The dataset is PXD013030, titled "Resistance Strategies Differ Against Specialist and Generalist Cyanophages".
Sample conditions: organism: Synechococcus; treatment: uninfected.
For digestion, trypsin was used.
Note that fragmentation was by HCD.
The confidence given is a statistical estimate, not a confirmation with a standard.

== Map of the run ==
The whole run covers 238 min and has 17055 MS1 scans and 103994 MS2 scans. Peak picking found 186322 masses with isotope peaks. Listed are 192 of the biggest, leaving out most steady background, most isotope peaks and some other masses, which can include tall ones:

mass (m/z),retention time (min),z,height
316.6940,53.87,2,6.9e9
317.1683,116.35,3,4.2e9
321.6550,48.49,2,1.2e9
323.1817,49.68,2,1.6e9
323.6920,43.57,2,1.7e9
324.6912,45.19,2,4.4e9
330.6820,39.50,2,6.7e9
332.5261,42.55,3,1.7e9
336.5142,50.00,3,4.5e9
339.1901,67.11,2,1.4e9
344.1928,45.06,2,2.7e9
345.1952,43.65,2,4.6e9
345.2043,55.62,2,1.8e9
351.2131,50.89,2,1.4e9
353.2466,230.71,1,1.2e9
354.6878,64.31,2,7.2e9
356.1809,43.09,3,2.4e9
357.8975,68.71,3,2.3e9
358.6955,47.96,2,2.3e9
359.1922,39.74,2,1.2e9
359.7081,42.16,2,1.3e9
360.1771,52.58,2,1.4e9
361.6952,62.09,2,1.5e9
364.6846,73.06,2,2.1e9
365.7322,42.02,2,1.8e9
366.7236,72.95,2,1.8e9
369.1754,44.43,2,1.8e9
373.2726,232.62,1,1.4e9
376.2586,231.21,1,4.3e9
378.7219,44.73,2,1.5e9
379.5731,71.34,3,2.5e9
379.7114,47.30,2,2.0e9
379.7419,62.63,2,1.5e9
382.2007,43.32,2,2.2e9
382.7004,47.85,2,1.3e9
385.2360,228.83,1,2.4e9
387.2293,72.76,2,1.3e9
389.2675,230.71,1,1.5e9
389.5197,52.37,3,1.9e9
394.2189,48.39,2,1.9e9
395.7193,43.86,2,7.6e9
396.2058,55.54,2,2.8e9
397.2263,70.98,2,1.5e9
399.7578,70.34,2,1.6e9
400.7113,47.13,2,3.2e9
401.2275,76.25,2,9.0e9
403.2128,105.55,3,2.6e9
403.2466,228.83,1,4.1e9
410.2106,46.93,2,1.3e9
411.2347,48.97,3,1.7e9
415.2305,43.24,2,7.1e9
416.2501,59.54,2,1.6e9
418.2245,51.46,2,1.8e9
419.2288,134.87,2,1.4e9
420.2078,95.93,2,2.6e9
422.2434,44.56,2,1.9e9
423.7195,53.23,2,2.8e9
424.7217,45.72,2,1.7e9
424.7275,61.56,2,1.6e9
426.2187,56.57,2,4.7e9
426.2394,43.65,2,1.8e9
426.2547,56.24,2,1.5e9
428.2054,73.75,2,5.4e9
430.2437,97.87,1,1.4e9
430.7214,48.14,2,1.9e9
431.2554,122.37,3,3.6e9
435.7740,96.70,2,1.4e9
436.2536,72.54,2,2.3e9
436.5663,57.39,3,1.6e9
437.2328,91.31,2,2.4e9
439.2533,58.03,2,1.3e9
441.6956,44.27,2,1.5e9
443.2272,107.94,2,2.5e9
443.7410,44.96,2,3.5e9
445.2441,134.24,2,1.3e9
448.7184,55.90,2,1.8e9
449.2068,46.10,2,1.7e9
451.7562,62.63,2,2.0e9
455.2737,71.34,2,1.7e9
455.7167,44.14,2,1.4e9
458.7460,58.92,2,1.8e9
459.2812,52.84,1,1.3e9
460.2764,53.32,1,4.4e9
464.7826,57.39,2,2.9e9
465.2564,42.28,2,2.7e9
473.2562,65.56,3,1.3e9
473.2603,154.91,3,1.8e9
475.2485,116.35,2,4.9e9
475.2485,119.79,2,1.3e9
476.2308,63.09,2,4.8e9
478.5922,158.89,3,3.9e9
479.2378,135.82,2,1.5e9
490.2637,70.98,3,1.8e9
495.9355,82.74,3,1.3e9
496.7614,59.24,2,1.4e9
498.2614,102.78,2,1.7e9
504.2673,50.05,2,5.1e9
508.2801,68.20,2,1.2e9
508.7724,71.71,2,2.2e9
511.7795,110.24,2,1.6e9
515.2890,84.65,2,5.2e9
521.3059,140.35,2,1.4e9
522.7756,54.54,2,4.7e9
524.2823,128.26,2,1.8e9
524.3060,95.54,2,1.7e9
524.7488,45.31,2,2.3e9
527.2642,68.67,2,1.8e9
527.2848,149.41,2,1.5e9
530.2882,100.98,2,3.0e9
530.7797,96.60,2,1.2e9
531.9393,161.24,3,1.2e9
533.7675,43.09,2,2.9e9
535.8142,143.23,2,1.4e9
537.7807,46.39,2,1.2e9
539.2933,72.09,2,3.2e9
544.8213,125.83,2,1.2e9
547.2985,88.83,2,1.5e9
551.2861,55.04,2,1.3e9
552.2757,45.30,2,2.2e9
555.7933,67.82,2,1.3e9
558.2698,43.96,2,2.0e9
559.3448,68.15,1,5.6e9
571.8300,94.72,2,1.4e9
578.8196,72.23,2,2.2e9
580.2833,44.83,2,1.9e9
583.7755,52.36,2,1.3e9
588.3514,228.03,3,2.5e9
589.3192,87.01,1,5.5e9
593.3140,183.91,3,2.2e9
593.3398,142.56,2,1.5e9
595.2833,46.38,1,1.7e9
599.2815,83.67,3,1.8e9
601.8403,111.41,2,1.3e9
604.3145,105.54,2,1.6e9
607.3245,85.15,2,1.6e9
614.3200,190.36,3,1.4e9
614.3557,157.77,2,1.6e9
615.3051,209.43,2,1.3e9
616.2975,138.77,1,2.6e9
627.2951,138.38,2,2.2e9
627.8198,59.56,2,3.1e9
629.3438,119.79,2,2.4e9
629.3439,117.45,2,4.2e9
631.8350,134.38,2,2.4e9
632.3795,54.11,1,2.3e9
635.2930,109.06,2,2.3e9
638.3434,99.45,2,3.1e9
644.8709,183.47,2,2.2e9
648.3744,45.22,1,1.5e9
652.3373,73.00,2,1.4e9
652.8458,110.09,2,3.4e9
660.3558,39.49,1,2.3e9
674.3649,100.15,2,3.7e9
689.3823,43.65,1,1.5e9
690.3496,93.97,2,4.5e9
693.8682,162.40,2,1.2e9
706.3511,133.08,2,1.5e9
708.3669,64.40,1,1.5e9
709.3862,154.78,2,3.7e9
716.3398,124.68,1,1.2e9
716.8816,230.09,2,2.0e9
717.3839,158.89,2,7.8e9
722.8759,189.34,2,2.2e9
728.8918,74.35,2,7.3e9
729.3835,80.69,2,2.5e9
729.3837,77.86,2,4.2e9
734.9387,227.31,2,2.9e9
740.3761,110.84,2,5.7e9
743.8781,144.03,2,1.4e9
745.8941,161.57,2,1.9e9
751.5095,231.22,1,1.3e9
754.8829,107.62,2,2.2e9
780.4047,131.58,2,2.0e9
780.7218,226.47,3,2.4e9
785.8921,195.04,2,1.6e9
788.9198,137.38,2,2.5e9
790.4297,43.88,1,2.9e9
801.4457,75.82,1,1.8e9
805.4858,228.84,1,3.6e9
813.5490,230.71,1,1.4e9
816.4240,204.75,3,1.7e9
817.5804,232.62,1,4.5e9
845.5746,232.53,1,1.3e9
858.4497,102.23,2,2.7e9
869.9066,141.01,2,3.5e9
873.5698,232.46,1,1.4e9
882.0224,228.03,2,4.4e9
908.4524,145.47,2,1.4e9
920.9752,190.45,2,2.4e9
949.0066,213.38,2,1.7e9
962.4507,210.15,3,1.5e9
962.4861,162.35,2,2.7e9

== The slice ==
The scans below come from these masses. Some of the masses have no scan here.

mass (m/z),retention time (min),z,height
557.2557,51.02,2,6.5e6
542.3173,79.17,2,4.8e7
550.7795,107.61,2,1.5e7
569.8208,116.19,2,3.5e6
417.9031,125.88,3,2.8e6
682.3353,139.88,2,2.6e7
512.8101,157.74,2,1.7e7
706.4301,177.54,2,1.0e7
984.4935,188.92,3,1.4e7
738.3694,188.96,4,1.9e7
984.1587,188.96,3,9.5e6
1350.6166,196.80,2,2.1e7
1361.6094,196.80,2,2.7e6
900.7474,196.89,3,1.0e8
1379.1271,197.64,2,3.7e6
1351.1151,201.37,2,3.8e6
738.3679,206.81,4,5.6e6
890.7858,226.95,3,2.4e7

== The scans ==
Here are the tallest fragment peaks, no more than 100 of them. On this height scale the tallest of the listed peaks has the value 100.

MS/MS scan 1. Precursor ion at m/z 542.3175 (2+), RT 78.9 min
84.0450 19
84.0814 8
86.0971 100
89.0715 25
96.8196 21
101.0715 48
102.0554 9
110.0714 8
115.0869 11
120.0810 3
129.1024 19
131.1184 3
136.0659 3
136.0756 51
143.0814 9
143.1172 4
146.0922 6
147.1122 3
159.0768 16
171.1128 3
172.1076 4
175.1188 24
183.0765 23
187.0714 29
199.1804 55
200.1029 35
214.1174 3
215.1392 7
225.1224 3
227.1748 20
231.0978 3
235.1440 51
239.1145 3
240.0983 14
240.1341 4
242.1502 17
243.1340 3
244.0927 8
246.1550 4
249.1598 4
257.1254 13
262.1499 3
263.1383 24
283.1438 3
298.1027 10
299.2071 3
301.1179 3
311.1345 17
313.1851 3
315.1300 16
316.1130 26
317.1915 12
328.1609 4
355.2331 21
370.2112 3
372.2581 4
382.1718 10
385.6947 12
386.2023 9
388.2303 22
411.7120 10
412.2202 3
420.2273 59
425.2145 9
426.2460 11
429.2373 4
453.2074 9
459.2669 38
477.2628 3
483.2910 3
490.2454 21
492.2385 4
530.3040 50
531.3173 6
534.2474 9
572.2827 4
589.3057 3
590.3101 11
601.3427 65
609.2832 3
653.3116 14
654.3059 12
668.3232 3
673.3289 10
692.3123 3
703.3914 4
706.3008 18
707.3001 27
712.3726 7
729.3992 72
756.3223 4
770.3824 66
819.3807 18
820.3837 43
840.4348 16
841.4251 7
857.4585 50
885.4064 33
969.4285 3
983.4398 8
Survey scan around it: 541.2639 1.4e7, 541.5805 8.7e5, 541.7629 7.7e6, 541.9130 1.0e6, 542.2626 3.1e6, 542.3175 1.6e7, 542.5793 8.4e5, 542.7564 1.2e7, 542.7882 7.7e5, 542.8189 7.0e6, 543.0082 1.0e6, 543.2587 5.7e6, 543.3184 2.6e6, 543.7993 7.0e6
Interpreted peaks: 175.1188: y1 +R | 246.1550: y2 +A | 317.1915: y3 +A | 388.2303: y4 +A | 459.2669: y5 +A | 530.3040: y6 +A | 601.3427: y7 +A | 729.3992: y8 +Q | 857.4585: y9 +Q | 429.2373: y9(2+) | 227.1748: b2 +LL | 355.2331: b3 +Q | 483.2910: b4 +Q | 712.3726: y8-17 | 840.4348: y9-17 | 477.2628: y10-17(2+) | 199.1804: a2 | 214.1174: internal AAA | 328.1609: internal QQA | 370.2112: internal LQQ | 84.0450: imm Q-17 | 86.0971: imm L/I | 101.0715: imm Q
Putative IDs: {"LLQQAAAAAAR": 0.99}

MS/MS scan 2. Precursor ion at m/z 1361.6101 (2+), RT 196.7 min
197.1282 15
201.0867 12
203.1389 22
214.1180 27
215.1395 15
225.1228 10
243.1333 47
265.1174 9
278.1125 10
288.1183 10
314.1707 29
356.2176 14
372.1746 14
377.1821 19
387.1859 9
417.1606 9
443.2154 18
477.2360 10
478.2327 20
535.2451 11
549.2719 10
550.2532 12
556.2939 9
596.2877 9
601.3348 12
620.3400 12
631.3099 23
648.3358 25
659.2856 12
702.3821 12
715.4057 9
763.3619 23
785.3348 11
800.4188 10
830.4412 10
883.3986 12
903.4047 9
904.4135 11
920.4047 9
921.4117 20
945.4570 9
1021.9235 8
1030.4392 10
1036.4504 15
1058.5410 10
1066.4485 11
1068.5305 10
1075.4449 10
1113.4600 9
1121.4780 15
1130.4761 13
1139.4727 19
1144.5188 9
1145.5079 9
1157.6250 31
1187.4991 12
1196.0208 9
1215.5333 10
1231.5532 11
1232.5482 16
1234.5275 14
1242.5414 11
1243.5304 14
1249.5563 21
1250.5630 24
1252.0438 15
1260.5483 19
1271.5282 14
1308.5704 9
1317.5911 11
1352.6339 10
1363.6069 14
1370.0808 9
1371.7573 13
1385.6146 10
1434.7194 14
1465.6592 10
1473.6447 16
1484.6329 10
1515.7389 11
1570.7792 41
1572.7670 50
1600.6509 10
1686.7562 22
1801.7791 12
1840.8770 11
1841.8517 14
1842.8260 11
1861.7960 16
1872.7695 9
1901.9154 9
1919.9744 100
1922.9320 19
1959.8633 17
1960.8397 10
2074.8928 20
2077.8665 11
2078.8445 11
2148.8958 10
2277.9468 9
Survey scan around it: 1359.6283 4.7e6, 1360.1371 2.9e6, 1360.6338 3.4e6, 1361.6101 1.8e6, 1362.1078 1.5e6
Interpreted peaks: nothing assigned
Putative IDs: unassigned

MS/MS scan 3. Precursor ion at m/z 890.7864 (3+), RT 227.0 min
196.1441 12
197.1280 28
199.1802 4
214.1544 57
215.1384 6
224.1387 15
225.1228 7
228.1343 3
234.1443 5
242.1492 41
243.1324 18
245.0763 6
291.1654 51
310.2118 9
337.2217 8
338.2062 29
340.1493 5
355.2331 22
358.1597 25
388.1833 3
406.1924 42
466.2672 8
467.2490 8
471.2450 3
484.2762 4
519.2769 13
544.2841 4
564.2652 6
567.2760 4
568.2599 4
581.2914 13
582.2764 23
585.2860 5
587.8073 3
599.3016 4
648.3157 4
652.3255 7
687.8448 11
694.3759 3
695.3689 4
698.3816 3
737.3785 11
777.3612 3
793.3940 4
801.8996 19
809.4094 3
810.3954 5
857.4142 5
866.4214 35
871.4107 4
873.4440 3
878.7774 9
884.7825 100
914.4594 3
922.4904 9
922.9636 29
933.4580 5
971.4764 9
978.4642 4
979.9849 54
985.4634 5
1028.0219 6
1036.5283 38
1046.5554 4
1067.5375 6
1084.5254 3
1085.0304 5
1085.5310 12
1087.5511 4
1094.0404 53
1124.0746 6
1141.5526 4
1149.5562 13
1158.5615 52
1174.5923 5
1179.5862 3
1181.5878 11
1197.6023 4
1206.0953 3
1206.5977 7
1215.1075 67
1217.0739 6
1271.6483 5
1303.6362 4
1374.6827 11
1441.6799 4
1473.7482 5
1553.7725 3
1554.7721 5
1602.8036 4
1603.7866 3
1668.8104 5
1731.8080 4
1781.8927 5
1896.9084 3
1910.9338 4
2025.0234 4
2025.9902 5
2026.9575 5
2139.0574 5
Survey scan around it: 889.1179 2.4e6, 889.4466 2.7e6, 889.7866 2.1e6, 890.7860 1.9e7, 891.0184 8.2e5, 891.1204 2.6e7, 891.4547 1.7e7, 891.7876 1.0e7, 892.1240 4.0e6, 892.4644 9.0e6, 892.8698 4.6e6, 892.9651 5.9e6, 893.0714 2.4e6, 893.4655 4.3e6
Interpreted peaks: 234.1443: y2 +SK | 291.1654: y3 +G | 406.1924: y4 +N[+0.9840] | 519.2769: y5 +I | 648.3157: y6 +E | 777.3612: y7 +E | 933.4580: y8 +R | 587.8073: y10(2+) +QL | 1303.6362: y11 +E | 652.3255: y11(2+) | 1374.6827: y12 +A | 687.8448: y12(2+) | 1473.7482: y13 +V | 737.3785: y13(2+) | 1602.8036: y14 +E | 801.8996: y14(2+) | 866.4214: y15(2+) +E | 922.9636: y16(2+) +L | 979.9849: y17(2+) +N | 1036.5283: y18(2+) +L | 1094.0404: y19(2+) +D | 1158.5615: y20(2+) +E | 1215.1075: y21(2+) +L | 1271.6483: y22(2+) +L | 242.1492: b2 +QL | 355.2331: b3 +L | 484.2762: b4 +E | 599.3016: b5 +D | 1197.6023: b10 | 388.1833: y4-18 | 793.3940: y14-17(2+) | 857.4142: y15-18(2+) | 971.4764: y17-17(2+) | 1028.0219: y18-17(2+) | 1085.0304: y19-18(2+) | 1085.5310: y19-17(2+) | 1149.5562: y20-18(2+) | 1206.0953: y21-18(2+) | 1206.5977: y21-17(2+) | 224.1387: b2-18 | 225.1228: b2-17 | 337.2217: b3-18 | 338.2062: b3-17 | 466.2672: b4-18 | 467.2490: b4-17 | 581.2914: b5-18 | 582.2764: b5-17 | 694.3759: b6-18 | 809.4094: b7-17 | 922.4904: b8-17 | 1179.5862: b10-18 | 1067.5375: b18-18(2+) | 1124.0746: b19-18(2+) | 1181.5878: b20-18(2+) | 214.1544: a2 | 884.7825: precursor-18(3+) | 215.1384: internal LE-28 | 228.1343: internal LN | 243.1324: internal LE | 245.0763: internal ED | 340.1493: internal LED-18 | 358.1597: internal LED | 471.2450: internal LLED
Putative IDs: {"QLLEDLNLEEVAEQLREEIN[+0.9840]GSK": 0.99}

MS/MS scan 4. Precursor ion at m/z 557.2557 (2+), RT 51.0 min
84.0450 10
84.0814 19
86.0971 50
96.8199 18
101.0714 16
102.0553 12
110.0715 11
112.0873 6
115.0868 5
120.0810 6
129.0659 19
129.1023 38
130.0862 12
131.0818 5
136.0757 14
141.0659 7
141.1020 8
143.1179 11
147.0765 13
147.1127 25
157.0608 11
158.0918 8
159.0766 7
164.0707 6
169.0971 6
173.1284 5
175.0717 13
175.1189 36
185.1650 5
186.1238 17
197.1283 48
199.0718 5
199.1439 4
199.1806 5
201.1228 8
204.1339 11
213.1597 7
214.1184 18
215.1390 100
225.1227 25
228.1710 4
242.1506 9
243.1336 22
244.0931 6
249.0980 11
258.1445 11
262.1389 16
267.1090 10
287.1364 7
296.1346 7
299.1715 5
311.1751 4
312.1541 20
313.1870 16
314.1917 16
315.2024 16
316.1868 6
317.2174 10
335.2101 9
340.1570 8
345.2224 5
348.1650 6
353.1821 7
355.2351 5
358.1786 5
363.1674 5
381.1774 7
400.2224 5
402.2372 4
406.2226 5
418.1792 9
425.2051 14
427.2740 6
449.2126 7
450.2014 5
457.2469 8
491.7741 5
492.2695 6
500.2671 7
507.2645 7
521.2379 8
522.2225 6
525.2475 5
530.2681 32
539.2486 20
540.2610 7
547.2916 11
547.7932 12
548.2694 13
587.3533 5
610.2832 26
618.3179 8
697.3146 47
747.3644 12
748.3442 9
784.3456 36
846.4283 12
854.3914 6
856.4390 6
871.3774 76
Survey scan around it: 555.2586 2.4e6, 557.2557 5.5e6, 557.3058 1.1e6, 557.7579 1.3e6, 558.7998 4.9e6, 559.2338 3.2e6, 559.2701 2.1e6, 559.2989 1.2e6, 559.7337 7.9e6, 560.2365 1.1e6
Interpreted peaks: 147.1127: y1 +K | 262.1389: y2 +D | 425.2051: y3 +Y | 539.2486: y4 +N | 610.2832: y5 +A | 697.3146: y6 +S | 784.3456: y7 +S | 871.3774: y8 +S | 243.1336: b2 +EL | 129.1023: y1-18 | 130.0862: y1-17 | 521.2379: y4-18 | 522.2225: y4-17 | 340.1570: y6-18(2+) | 225.1227: b2-18 | 312.1541: b3-18 | 102.0553: a1 | 215.1390: a2 | 84.0450: imm E-18 | 84.0814: imm K-17 | 86.0971: imm L/I | 136.0757: imm Y
Putative IDs: {"ELSSSANYDK": 0.99}

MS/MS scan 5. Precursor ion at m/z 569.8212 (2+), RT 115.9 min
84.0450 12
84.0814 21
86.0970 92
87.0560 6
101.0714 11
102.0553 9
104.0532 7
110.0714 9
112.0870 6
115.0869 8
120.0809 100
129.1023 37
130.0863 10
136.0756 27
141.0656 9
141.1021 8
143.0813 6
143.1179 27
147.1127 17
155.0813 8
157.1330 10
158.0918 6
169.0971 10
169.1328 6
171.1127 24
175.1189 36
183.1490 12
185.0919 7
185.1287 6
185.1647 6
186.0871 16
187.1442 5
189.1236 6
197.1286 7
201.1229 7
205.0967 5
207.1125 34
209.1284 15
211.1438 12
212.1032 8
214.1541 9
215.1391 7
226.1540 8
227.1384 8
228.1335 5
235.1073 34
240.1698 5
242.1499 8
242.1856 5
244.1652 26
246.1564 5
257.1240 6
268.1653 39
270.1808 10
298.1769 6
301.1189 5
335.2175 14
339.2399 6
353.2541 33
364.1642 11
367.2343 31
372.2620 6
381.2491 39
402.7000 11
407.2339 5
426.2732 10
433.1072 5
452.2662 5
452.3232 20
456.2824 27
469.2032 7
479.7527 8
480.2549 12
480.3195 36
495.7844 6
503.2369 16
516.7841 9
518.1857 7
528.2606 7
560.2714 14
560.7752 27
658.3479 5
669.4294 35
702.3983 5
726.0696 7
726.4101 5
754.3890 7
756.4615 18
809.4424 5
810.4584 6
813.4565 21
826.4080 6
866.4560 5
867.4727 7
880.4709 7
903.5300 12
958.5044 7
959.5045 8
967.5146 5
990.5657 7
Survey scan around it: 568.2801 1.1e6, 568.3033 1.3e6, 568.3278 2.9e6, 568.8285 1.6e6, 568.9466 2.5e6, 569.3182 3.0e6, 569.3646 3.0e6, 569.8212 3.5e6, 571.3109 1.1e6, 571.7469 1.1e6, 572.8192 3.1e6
Interpreted peaks: nothing assigned
Putative IDs: unidentified

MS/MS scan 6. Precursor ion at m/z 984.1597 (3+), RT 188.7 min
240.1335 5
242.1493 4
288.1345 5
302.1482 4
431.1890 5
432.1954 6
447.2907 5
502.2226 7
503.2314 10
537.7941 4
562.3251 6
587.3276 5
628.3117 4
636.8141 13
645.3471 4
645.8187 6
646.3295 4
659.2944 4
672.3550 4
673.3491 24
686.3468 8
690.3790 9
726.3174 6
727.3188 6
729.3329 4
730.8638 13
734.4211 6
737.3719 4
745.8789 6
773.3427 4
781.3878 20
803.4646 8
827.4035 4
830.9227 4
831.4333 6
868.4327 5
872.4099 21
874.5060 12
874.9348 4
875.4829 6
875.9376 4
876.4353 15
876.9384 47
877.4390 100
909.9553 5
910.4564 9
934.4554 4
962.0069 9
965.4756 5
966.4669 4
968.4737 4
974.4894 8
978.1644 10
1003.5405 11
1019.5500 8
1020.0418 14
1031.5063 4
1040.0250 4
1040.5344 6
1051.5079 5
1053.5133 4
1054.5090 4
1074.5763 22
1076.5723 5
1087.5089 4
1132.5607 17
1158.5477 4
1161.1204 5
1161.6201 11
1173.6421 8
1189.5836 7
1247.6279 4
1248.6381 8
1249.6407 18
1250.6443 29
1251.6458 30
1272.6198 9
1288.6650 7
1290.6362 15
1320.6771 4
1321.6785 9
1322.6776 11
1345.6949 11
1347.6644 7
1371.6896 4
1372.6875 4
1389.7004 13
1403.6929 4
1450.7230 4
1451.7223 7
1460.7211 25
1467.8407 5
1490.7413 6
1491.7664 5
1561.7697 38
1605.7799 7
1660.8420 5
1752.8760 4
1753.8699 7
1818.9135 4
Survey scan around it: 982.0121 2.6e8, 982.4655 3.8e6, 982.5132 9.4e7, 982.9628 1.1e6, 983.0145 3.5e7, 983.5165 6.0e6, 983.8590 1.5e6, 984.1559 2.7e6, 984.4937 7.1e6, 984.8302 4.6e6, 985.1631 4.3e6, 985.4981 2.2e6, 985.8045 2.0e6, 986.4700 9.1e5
Interpreted peaks: 447.2907: y4 | 562.3251: y5 +D | 690.3790: y6 +Q | 803.4646: y7 +I | 874.5060: y8 +A | 1003.5405: y9 +E | 1074.5763: y10 +A | 537.7941: y10(2+) | 1173.6421: y11 +V | 587.3276: y11(2+) | 1288.6650: y12 +D | 1345.6949: y13 +G | 673.3491: y13(2+) | 1460.7211: y14 +N[+0.9840] | 730.8638: y14(2+) | 1561.7697: y15 +T | 781.3878: y15(2+) | 1660.8420: y16 +V | 830.9227: y16(2+) | 1818.9135: y18 +GT | 909.9553: y18(2+) | 1040.0250: y20(2+) +LF | 1347.6644: y26(2+) | 659.2944: b6 | 773.3427: b7 +N | 872.4099: b8 +V | 1132.5607: b10 +LF | 1189.5836: b11 +G | 1290.6362: b12 +T | 645.8187: b12(2+) | 1389.7004: b13 +V | 1490.7413: b14 +T | 745.8789: b14(2+) | 1605.7799: b15 +N[+0.9840] | 974.4894: y19-18(2+) | 1031.5063: y20-17(2+) | 240.1335: b2-17 | 968.4737: b9-17 | 1272.6198: b12-18 | 636.8141: b12-18(2+) | 1371.6896: b13-18 | 1372.6875: b13-17 | 686.3468: b13-18(2+) | 737.3719: b14-17(2+) | 965.4756: b19-18(2+) | 978.1644: precursor-18(3+) | 242.1493: internal IQ | 910.4564: y18(2+) M+1 | 1040.5344: y20(2+) M+1
Putative IDs: {"KQTGEDNVLFGTVTN[+0.9840]GDVAEAIQDATKK": 0.99}

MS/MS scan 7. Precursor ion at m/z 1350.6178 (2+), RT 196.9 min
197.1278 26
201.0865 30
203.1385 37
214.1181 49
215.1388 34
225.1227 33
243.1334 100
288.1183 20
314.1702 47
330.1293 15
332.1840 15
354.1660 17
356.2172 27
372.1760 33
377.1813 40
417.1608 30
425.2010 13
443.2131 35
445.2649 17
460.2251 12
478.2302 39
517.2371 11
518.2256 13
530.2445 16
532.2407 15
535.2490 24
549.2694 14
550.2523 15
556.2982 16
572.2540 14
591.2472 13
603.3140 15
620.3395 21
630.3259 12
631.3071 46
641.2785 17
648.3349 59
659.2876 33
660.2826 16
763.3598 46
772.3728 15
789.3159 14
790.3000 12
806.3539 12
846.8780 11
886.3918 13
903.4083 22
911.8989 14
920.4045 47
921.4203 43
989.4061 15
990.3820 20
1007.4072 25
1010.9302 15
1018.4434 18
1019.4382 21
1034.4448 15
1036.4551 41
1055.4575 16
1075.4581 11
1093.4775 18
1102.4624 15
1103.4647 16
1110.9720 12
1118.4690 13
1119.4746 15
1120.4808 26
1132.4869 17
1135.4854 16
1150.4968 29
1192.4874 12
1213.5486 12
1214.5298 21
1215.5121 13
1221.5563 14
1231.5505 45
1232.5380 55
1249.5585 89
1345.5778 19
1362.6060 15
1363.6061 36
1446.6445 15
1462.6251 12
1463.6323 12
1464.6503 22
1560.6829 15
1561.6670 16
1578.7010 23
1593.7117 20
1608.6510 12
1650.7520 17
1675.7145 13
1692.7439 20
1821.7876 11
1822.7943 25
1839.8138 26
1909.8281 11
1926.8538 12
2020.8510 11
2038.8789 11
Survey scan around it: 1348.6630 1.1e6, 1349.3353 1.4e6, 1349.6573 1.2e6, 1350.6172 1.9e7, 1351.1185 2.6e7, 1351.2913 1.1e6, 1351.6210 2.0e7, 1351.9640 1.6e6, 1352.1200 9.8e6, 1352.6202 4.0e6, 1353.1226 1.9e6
Interpreted peaks: 203.1385: y2 +LA | 332.1840: y3 +E | 445.2649: y4 +L | 214.1181: b2 +VN | 377.1813: b3 +Y | 478.2302: b4 +T | 535.2490: b5 +G | 648.3349: b6 +I | 763.3598: b7 +D | 921.4203: b9 +GT | 1036.4551: b10 +D | 1093.4775: b11 +G | 1150.4968: b12 +G | 1249.5585: b13 +V | 1363.6061: b14 +N | 1464.6503: b15 +T | 1578.7010: b16 +N | 1692.7439: b17 +N | 1839.8138: b18 +F | 1926.8538: b19 +S | 314.1702: y3-18 | 556.2982: y5-18 | 517.2371: b5-18 | 518.2256: b5-17 | 630.3259: b6-18 | 631.3071: b6-17 | 903.4083: b9-18 | 1018.4434: b10-18 | 1019.4382: b10-17 | 1075.4581: b11-18 | 1132.4869: b12-18 | 1231.5505: b13-18 | 1232.5380: b13-17 | 1446.6445: b15-18 | 1560.6829: b16-18 | 1561.6670: b16-17 | 1675.7145: b17-17 | 1821.7876: b18-18 | 1822.7943: b18-17 | 1909.8281: b19-17 | 2038.8789: b20-17 | 620.3395: a6 | 201.0865: internal EA | 215.1388: internal EL-28 | 225.1227: internal EL-18 | 243.1334: internal EL | 288.1183: internal SEA | 330.1293: internal EAE | 354.1660: internal ELE-18 | 356.2172: internal LEL | 372.1760: internal ELE | 417.1608: internal SEAE | 443.2131: internal EAEL
Putative IDs: {"VNYTGIDGTDGGVNTNNFSEAELELA": 0.99}

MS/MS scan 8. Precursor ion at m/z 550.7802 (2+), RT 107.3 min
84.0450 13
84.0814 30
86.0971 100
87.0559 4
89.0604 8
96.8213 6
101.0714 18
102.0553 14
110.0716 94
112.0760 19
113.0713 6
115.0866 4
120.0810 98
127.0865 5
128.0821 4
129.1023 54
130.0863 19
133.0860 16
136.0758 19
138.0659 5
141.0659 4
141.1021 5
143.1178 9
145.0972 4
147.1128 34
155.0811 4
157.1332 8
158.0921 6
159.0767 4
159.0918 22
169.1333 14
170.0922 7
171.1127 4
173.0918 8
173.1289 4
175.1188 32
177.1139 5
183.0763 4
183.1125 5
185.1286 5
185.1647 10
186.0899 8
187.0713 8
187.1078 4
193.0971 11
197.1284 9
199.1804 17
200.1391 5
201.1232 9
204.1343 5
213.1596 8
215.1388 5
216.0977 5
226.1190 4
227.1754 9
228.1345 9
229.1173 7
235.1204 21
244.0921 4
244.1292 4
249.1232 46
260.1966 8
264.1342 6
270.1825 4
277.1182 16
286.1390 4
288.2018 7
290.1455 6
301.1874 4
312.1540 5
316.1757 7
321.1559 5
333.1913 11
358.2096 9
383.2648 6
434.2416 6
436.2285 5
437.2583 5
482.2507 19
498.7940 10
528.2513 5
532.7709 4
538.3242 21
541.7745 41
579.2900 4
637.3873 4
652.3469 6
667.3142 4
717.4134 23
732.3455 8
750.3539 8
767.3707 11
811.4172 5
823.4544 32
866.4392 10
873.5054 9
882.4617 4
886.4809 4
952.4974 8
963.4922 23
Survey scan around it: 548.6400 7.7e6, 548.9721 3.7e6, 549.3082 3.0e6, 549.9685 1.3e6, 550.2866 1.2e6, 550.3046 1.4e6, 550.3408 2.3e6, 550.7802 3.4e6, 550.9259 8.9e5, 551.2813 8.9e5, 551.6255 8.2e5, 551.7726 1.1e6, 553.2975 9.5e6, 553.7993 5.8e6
Interpreted peaks: 147.1128: y1 +K | 333.1913: y2 +W | 434.2416: y3 +T | 652.3469: y5 +FA | 767.3707: y6 +D | 866.4392: y7 +V | 963.4922: y8 +P | 482.2507: y8(2+) | 235.1204: b2 +HP | 667.3142: b6 | 129.1023: y1-18 | 130.0863: y1-17 | 316.1757: b3-18 | 750.3539: b7-18 | 541.7745: precursor-18(2+) | 312.1540: internal PVD | 84.0814: imm K-17 | 110.0716: imm H | 120.0810: imm F | 159.0918: imm W
Putative IDs: {"HPVDFATWK": 0.99}

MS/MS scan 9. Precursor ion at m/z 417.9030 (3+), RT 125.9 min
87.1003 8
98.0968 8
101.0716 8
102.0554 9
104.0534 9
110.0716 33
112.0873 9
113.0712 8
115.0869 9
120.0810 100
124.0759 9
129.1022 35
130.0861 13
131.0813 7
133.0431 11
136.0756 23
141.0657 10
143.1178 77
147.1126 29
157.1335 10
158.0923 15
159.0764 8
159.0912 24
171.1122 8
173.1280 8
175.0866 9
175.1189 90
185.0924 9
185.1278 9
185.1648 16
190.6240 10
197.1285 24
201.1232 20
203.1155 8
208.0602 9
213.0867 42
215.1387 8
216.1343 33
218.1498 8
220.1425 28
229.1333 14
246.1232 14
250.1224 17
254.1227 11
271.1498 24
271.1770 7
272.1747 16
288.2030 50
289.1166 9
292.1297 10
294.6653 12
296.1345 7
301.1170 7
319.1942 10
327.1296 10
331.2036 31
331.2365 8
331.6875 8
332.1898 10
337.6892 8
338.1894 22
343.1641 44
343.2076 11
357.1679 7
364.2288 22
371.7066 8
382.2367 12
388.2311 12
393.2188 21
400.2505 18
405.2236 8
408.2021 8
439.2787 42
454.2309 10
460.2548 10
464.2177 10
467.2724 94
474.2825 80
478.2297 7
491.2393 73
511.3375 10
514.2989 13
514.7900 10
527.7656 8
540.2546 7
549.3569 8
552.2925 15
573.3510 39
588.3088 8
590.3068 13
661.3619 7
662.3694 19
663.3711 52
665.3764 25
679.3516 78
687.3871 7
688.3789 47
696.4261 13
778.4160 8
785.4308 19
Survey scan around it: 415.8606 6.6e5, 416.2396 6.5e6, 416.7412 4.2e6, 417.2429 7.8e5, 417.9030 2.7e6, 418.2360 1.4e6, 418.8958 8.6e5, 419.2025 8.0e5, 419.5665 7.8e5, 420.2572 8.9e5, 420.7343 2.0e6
Interpreted peaks: 175.1189: y1 +R | 288.2030: y2 +L | 474.2825: y3 +W | 573.3510: y4 +V | 688.3789: y5 +D | 785.4308: y6 +P | 393.2188: y6(2+) | 271.1498: b2 +NR | 467.2724: b4 +PV | 679.3516: b6 +PD | 778.4160: b7 +V | 158.0923: y1-17 | 271.1770: y2-17 | 229.1333: y3-17(2+) | 254.1227: b2-17 | 439.2787: a4 | 112.0873: imm R-17 | 159.0912: imm W
Putative IDs: {"NRPVPDVWLR": 0.99}

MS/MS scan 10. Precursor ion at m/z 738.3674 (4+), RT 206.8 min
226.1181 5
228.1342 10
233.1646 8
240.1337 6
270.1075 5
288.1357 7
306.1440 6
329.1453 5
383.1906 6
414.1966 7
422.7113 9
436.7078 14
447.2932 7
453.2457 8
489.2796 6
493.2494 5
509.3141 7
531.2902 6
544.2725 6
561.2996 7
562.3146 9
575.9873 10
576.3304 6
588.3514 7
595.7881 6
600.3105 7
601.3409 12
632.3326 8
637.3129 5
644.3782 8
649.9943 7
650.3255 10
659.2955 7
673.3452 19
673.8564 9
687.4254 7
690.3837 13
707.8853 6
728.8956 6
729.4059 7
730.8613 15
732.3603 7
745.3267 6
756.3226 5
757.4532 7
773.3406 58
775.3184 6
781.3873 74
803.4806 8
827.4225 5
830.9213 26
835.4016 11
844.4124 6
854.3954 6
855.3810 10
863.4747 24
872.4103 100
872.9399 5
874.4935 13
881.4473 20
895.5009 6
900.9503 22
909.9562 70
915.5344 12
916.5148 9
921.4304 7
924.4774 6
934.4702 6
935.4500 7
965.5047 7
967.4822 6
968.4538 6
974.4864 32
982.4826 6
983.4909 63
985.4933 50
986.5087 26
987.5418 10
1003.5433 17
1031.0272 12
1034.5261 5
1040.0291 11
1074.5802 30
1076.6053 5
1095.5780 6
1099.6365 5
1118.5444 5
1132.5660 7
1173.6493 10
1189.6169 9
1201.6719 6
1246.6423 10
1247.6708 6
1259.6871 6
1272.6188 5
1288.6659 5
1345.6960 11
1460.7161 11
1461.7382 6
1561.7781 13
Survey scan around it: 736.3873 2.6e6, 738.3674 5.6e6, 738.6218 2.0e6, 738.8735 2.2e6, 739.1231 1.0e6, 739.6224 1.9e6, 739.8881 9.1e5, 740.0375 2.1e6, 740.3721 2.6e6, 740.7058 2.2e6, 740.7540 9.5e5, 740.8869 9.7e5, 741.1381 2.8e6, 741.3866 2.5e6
Same neutral mass as scan 6, at another charge, but 18 min later. Recurring here: that scan's y13(2+), y14, y14(2+), y15, y15(2+), y16(2+), y18(2+) and y20(2+).
Interpreted peaks: 447.2932: y4 | 562.3146: y5 +D | 690.3837: y6 +Q | 874.4935: y8 +AI | 1003.5433: y9 +E | 1074.5802: y10 +A | 1173.6493: y11 +V | 1288.6659: y12 +D | 1345.6960: y13 +G | 673.3452: y13(2+) | 1460.7161: y14 +N[+0.9840] | 730.8613: y14(2+) | 1561.7781: y15 +T | 781.3873: y15(2+) | 830.9213: y16(2+) +V | 881.4473: y17(2+) +T | 909.9562: y18(2+) +G | 983.4909: y19(2+) +F | 1040.0291: y20(2+) +L | 544.2725: b5 | 659.2955: b6 +D | 773.3406: b7 +N | 872.4103: b8 +V | 436.7078: b8(2+) | 985.4933: b9 +L | 493.2494: b9(2+) | 1132.5660: b10 +F | 935.4500: b27(3+) | 986.5087: y9-17 | 872.9399: y17-17(2+) | 900.9503: y18-18(2+) | 1031.0272: y20-18(2+) | 240.1337: b2-17 | 756.3226: b7-17 | 854.3954: b8-18 | 855.3810: b8-17 | 967.4822: b9-18 | 968.4538: b9-17 | 1272.6188: b12-18 | 637.3129: b12-17(2+) | 844.4124: a8 | 288.1357: internal FGT-18 | 306.1440: internal FGT | 329.1453: internal DNV
Putative IDs: {"KQTGEDNVLFGTVTN[+0.9840]GDVAEAIQDATKK": 0.99}

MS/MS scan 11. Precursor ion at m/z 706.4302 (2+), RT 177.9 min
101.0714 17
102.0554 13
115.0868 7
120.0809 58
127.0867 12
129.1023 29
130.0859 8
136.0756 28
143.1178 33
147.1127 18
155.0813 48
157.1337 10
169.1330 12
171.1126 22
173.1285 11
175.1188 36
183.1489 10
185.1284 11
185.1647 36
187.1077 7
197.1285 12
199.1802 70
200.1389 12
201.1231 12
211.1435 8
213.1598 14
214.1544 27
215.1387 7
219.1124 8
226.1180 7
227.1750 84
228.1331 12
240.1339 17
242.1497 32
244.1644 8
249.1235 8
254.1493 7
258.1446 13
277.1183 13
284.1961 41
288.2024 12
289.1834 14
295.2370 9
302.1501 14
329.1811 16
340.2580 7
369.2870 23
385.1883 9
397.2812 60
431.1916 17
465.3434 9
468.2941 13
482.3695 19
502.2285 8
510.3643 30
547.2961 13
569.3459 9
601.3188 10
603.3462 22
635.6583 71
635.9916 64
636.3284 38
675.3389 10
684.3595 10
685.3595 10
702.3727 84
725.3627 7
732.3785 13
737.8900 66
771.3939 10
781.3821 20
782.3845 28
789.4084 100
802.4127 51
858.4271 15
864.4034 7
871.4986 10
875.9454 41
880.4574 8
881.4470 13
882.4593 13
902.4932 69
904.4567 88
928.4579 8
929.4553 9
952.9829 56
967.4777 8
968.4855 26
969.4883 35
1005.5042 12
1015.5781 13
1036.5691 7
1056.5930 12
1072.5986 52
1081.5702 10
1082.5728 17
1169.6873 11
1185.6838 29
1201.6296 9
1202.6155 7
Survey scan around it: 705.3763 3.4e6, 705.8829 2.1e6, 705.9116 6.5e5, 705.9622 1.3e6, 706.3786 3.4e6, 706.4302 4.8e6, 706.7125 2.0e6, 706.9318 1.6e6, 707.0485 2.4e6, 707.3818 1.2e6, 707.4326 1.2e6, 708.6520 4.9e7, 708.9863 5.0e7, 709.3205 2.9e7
Interpreted peaks: 147.1127: y1 +K | 289.1834: y3 +AA | 603.3462: y7 | 789.4084: y9 +GE | 902.4932: y10 +I | 1015.5781: y11 +L | 1072.5986: y12 +G | 1185.6838: y13 +L | 227.1750: b2 +IL | 340.2580: b3 +L | 397.2812: b4 +G | 510.3643: b5 +L | 129.1023: y1-18 | 130.0859: y1-17 | 200.1389: y2-18 | 201.1231: y2-17 | 771.3939: y9-18 | 199.1802: a2 | 369.2870: a4 | 482.3695: a5 | 228.1331: internal GVA | 240.1339: internal TGV-18 | 242.1497: internal VAA | 258.1446: internal TGV | 284.1961: internal LLG | 329.1811: internal TGVA | 102.0554: imm E
Putative IDs: {"ILLGLIGEGTGVAAK": 0.99}

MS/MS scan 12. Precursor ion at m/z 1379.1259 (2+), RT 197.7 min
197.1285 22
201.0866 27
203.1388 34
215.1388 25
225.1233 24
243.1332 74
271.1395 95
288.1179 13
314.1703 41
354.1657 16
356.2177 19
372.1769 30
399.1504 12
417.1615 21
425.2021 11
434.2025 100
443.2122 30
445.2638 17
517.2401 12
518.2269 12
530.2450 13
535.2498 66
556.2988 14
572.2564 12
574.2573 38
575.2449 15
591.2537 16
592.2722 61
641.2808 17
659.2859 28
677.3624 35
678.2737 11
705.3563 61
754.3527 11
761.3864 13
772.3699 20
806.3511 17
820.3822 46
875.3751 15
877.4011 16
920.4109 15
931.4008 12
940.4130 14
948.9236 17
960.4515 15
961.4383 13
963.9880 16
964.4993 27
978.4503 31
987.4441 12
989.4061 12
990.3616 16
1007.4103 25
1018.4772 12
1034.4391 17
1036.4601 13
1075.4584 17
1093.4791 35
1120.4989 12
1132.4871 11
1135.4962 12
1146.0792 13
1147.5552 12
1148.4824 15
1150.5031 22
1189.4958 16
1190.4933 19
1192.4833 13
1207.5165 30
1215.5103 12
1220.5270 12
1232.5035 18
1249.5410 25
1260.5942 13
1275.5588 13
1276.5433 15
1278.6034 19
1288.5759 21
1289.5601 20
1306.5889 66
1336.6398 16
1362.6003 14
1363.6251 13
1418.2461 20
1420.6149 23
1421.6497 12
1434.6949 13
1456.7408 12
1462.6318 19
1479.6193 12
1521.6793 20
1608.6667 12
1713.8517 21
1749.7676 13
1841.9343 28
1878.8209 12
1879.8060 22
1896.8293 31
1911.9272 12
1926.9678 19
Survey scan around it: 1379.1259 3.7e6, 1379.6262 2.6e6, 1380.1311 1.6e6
Compared with scan 7, the neutral mass is about 57.02 Da heavier. The peaks in common include that scan's y2 and y4. Moved by the same mass: that scan's b2 to 271.1395, b3 to 434.2025, b4 to 535.2498, b5 to 592.2722, b6 to 705.3563.
Interpreted peaks: 203.1388: y2 +LA | 445.2638: y4 +LE | 271.1395: b2 +[+57.0215]-VN | 434.2025: b3 +Y | 535.2498: b4 +T | 592.2722: b5 +G | 705.3563: b6 +I | 820.3822: b7 +D | 877.4011: b8 +G | 978.4503: b9 +T | 1093.4791: b10 +D | 1150.5031: b11 +G | 1207.5165: b12 +G | 1306.5889: b13 +V | 1521.6793: b15 +NT | 1749.7676: b17 +NN | 1896.8293: b18 +F | 314.1703: y3-18 | 556.2988: y5-18 | 517.2401: b4-18 | 518.2269: b4-17 | 574.2573: b5-18 | 575.2449: b5-17 | 1075.4584: b10-18 | 1132.4871: b11-18 | 1190.4933: b12-17 | 1288.5759: b13-18 | 1289.5601: b13-17 | 1878.8209: b18-18 | 1879.8060: b18-17 | 677.3624: a6 | 201.0866: internal EA | 215.1388: internal EL-28 | 225.1233: internal EL-18 | 243.1332: internal EL | 288.1179: internal SEA | 354.1657: internal ELE-18 | 356.2177: internal LEL | 372.1769: internal ELE | 417.1615: internal SEAE | 443.2122: internal EAEL
Putative IDs: {"[+57.0215]-VNYTGIDGTDGGVNTNNFSEAELELA": 0.75, "anything else": 0.25}

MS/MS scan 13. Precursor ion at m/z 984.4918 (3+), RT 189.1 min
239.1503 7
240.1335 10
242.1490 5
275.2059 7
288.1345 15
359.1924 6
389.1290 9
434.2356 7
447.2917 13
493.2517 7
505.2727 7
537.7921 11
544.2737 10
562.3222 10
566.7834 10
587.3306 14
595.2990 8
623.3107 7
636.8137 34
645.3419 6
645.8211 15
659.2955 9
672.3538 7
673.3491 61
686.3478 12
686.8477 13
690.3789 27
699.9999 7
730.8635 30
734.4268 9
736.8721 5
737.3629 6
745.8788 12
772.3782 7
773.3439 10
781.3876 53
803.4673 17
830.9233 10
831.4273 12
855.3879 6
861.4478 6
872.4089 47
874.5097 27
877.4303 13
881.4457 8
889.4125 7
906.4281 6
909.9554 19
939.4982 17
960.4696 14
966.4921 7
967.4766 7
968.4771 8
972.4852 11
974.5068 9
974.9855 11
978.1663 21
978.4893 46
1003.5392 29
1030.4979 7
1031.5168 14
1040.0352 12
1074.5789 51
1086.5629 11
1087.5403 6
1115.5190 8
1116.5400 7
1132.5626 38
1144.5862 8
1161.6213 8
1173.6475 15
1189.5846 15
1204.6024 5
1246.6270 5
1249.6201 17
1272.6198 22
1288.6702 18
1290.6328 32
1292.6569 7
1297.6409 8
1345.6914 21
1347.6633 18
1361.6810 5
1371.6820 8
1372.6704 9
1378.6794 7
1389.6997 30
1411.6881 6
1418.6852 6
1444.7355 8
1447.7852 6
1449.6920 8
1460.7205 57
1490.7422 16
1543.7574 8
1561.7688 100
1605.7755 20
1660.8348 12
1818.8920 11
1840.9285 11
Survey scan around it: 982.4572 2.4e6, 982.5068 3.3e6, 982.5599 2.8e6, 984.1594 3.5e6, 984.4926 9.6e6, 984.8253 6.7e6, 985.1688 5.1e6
Interpreted peaks: 275.2059: y2 +KK | 447.2917: y4 +AT | 562.3222: y5 +D | 690.3789: y6 +Q | 803.4673: y7 +I | 874.5097: y8 +A | 1003.5392: y9 +E | 1074.5789: y10 +A | 537.7921: y10(2+) | 1173.6475: y11 +V | 587.3306: y11(2+) | 1288.6702: y12 +D | 1345.6914: y13 +G | 673.3491: y13(2+) | 1460.7205: y14 +N[+0.9840] | 730.8635: y14(2+) | 1561.7688: y15 +T | 781.3876: y15(2+) | 1660.8348: y16 +V | 830.9233: y16(2+) | 881.4457: y17(2+) +T | 1818.8920: y18 +G | 909.9554: y18(2+) | 1040.0352: y20(2+) +LF | 1347.6633: y26(2+) | 1411.6881: y27(2+) +Q | 544.2737: b5 | 659.2955: b6 +D | 773.3439: b7 +N | 872.4089: b8 +V | 493.2517: b9(2+) +L | 1132.5626: b10 +F | 566.7834: b10(2+) | 1189.5846: b11 +G | 595.2990: b11(2+) | 1290.6328: b12 +T | 645.8211: b12(2+) | 1389.6997: b13 +V | 1490.7422: b14 +T | 745.8788: b14(2+) | 1605.7755: b15 +N[+0.9840] | 889.4125: b17(2+) +GD | 1543.7574: y15-18 | 772.3782: y15-18(2+) | 974.9855: y19-17(2+) | 1031.5168: y20-17(2+) | 239.1503: b2-18 | 240.1335: b2-17 | 855.3879: b8-17 | 967.4766: b9-18 | 968.4771: b9-17 | 1272.6198: b12-18 | 636.8137: b12-18(2+) | 1371.6820: b13-18 | 1372.6704: b13-17 | 686.3478: b13-18(2+) | 686.8477: b13-17(2+) | 736.8721: b14-18(2+) | 737.3629: b14-17(2+) | 978.1663: precursor-18(3+) | 978.4893: precursor-17(3+) | 242.1490: internal IQ | 359.1924: internal GTVT | 389.1290: internal TN[+0.9840]GD | 831.4273: y16(2+) M+1
Putative IDs: {"KQTGEDNVLFGTVTN[+0.9840]GDVAEAIQDATKK at M+1": 0.90}

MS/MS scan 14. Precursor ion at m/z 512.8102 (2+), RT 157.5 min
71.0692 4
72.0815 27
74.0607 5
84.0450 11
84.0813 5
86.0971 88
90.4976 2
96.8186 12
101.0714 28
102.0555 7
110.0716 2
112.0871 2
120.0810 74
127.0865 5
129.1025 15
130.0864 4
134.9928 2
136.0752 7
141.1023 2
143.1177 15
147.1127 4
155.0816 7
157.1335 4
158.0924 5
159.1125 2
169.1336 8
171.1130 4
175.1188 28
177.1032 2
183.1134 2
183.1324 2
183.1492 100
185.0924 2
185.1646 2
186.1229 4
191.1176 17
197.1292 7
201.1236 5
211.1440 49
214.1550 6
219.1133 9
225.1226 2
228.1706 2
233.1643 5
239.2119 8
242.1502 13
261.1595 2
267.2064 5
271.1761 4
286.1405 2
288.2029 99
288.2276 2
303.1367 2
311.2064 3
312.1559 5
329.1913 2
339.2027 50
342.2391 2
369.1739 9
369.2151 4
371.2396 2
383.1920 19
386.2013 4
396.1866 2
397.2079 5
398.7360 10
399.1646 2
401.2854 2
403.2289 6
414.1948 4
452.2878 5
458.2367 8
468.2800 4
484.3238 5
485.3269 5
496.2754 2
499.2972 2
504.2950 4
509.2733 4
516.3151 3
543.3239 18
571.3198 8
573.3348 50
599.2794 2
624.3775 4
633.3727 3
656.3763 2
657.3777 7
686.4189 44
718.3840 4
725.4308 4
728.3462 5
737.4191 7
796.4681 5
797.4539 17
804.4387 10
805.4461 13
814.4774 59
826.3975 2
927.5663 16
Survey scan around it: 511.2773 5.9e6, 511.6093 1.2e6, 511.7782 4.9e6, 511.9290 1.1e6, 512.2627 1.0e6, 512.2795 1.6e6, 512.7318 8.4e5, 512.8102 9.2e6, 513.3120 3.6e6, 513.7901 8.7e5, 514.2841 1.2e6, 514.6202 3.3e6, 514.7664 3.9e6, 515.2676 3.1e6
Interpreted peaks: 175.1188: y1 +R | 288.2029: y2 +L | 403.2289: y3 +D | 516.3151: y4 +L | 573.3348: y5 +G | 686.4189: y6 +L | 814.4774: y7 +Q | 927.5663: y8 +L | 211.1440: b2 +PL | 339.2027: b3 +Q | 452.2878: b4 +L | 737.4191: b7 +GLD | 158.0924: y1-17 | 271.1761: y2-17 | 386.2013: y3-17 | 796.4681: y7-18 | 797.4539: y7-17 | 398.7360: y7-18(2+) | 183.1492: a2 | 311.2064: a3 | 504.2950: precursor-17(2+) | 143.1177: internal LG-28 | 171.1130: internal LG | 214.1550: internal LQ-28 | 242.1502: internal LQ | 286.1405: internal GLD | 84.0450: imm Q-17 | 86.0971: imm L/I | 101.0714: imm Q | 112.0871: imm R-17
Putative IDs: {"PLQLGLDLR": 0.99}

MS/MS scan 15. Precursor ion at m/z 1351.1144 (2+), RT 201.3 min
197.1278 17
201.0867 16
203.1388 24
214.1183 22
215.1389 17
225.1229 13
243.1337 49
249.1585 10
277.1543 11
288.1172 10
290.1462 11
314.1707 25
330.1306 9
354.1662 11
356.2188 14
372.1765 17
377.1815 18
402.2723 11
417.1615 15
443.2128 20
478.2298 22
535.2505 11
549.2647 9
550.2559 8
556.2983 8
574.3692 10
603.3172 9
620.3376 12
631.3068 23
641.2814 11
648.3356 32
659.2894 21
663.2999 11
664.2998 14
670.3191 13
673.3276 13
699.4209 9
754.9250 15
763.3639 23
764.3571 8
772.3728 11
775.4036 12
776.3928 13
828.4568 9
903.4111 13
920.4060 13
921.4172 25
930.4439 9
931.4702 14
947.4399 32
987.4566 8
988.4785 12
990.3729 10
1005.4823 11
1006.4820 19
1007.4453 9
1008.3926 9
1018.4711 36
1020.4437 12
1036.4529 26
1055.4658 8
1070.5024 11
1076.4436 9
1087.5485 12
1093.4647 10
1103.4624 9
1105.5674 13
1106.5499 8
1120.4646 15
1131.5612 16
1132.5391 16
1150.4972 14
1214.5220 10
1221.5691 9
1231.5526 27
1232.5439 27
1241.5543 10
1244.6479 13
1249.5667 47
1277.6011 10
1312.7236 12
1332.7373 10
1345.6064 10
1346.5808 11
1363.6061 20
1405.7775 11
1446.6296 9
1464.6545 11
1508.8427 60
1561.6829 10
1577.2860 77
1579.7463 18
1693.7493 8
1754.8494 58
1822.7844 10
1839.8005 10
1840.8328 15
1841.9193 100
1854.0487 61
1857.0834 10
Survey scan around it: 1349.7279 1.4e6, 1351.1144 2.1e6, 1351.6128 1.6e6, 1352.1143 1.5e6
Interpreted peaks: 203.1388: y2 +LA | 214.1183: b2 +VN | 377.1815: b3 +Y | 478.2298: b4 +T | 535.2505: b5 +G | 648.3356: b6 +I | 763.3639: b7 +D | 921.4172: b9 +GT | 1036.4529: b10 +D | 1093.4647: b11 +G | 1150.4972: b12 +G | 1249.5667: b13 +V | 1363.6061: b14 +N | 1464.6545: b15 +T | 1839.8005: b18 +NNF | 314.1707: y3-18 | 556.2983: y5-18 | 631.3068: b6-17 | 903.4111: b9-18 | 1076.4436: b11-17 | 1231.5526: b13-18 | 1232.5439: b13-17 | 1345.6064: b14-18 | 1346.5808: b14-17 | 1446.6296: b15-18 | 1561.6829: b16-17 | 1822.7844: b18-17 | 620.3376: a6 | 1221.5691: a13 | 288.1172: internal SEA | 330.1306: internal EAE | 354.1662: internal ELE-18 | 356.2188: internal LEL | 372.1765: internal ELE | 417.1615: internal SEAE | 443.2128: internal EAEL
Putative IDs: {"VNYTGIDGTDGGVNTNNFSEAELELA at M+1": 0.80, "anything else": 0.20}

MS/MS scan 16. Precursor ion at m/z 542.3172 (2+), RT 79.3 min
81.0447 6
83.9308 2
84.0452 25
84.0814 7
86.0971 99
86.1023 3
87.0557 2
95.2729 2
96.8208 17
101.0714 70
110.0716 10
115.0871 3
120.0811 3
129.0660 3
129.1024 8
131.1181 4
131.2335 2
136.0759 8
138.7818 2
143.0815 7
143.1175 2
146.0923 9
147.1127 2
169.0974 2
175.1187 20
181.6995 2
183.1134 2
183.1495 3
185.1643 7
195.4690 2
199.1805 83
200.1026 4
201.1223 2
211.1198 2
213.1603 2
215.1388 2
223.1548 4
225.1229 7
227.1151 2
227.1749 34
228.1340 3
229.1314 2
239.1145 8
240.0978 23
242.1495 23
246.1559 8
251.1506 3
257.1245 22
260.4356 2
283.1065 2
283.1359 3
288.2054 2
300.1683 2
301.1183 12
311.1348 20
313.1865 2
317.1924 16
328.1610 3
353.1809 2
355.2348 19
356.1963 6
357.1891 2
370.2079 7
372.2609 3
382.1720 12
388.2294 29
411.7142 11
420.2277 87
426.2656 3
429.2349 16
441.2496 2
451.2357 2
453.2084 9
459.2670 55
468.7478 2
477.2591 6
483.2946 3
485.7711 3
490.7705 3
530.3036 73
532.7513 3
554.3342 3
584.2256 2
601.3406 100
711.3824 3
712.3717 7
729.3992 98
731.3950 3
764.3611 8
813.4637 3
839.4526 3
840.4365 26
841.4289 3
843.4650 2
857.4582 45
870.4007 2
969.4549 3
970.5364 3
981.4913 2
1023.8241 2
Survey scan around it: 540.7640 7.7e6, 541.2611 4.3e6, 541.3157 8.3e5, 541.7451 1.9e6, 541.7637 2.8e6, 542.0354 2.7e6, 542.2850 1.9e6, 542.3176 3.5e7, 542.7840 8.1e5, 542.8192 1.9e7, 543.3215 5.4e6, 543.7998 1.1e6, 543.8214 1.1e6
The same precursor as scan 1 and at about the same time. The peaks in common include scan 1's y3, y4, y5, y6, y7, y8, y9 and y9(2+).
Interpreted peaks: 175.1187: y1 +R | 246.1559: y2 +A | 317.1924: y3 +A | 388.2294: y4 +A | 459.2670: y5 +A | 530.3036: y6 +A | 601.3406: y7 +A | 729.3992: y8 +Q | 857.4582: y9 +Q | 429.2349: y9(2+) | 970.5364: y10 +L | 485.7711: y10(2+) | 227.1749: b2 +LL | 355.2348: b3 +Q | 483.2946: b4 +Q | 554.3342: b5 +A | 229.1314: y2-17 | 300.1683: y3-17 | 712.3717: y8-17 | 840.4365: y9-17 | 477.2591: y10-17(2+) | 199.1805: a2 | 115.0871: internal AA-28 | 143.0815: internal AA | 200.1026: internal QA | 242.1495: internal LQ | 257.1245: internal QQ | 328.1610: internal QQA | 370.2079: internal LQQ | 84.0452: imm Q-17 | 86.0971: imm L/I | 101.0714: imm Q
Putative IDs: {"LLQQAAAAAAR": 0.99}

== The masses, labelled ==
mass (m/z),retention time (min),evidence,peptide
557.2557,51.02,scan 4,ELSSSANYDK
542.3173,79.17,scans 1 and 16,LLQQAAAAAAR
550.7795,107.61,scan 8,HPVDFATWK
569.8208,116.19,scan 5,unlabelled
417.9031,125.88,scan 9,NRPVPDVWLR
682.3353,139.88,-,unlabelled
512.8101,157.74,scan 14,PLQLGLDLR
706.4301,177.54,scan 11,ILLGLIGEGTGVAAK
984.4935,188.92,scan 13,KQTGEDNVLFGTVTN[+0.9840]GDVAEAIQDATKK at M+1
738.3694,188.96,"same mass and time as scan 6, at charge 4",KQTGEDNVLFGTVTN[+0.9840]GDVAEAIQDATKK
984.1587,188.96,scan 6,KQTGEDNVLFGTVTN[+0.9840]GDVAEAIQDATKK
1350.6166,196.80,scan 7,VNYTGIDGTDGGVNTNNFSEAELELA
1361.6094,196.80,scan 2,unlabelled
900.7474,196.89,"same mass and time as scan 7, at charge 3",VNYTGIDGTDGGVNTNNFSEAELELA
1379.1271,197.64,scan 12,[+57.0215]-VNYTGIDGTDGGVNTNNFSEAELELA (uncertain)
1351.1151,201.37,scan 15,VNYTGIDGTDGGVNTNNFSEAELELA at M+1 (uncertain)
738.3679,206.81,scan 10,KQTGEDNVLFGTVTN[+0.9840]GDVAEAIQDATKK
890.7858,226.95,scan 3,QLLEDLNLEEVAEQLREEIN[+0.9840]GSK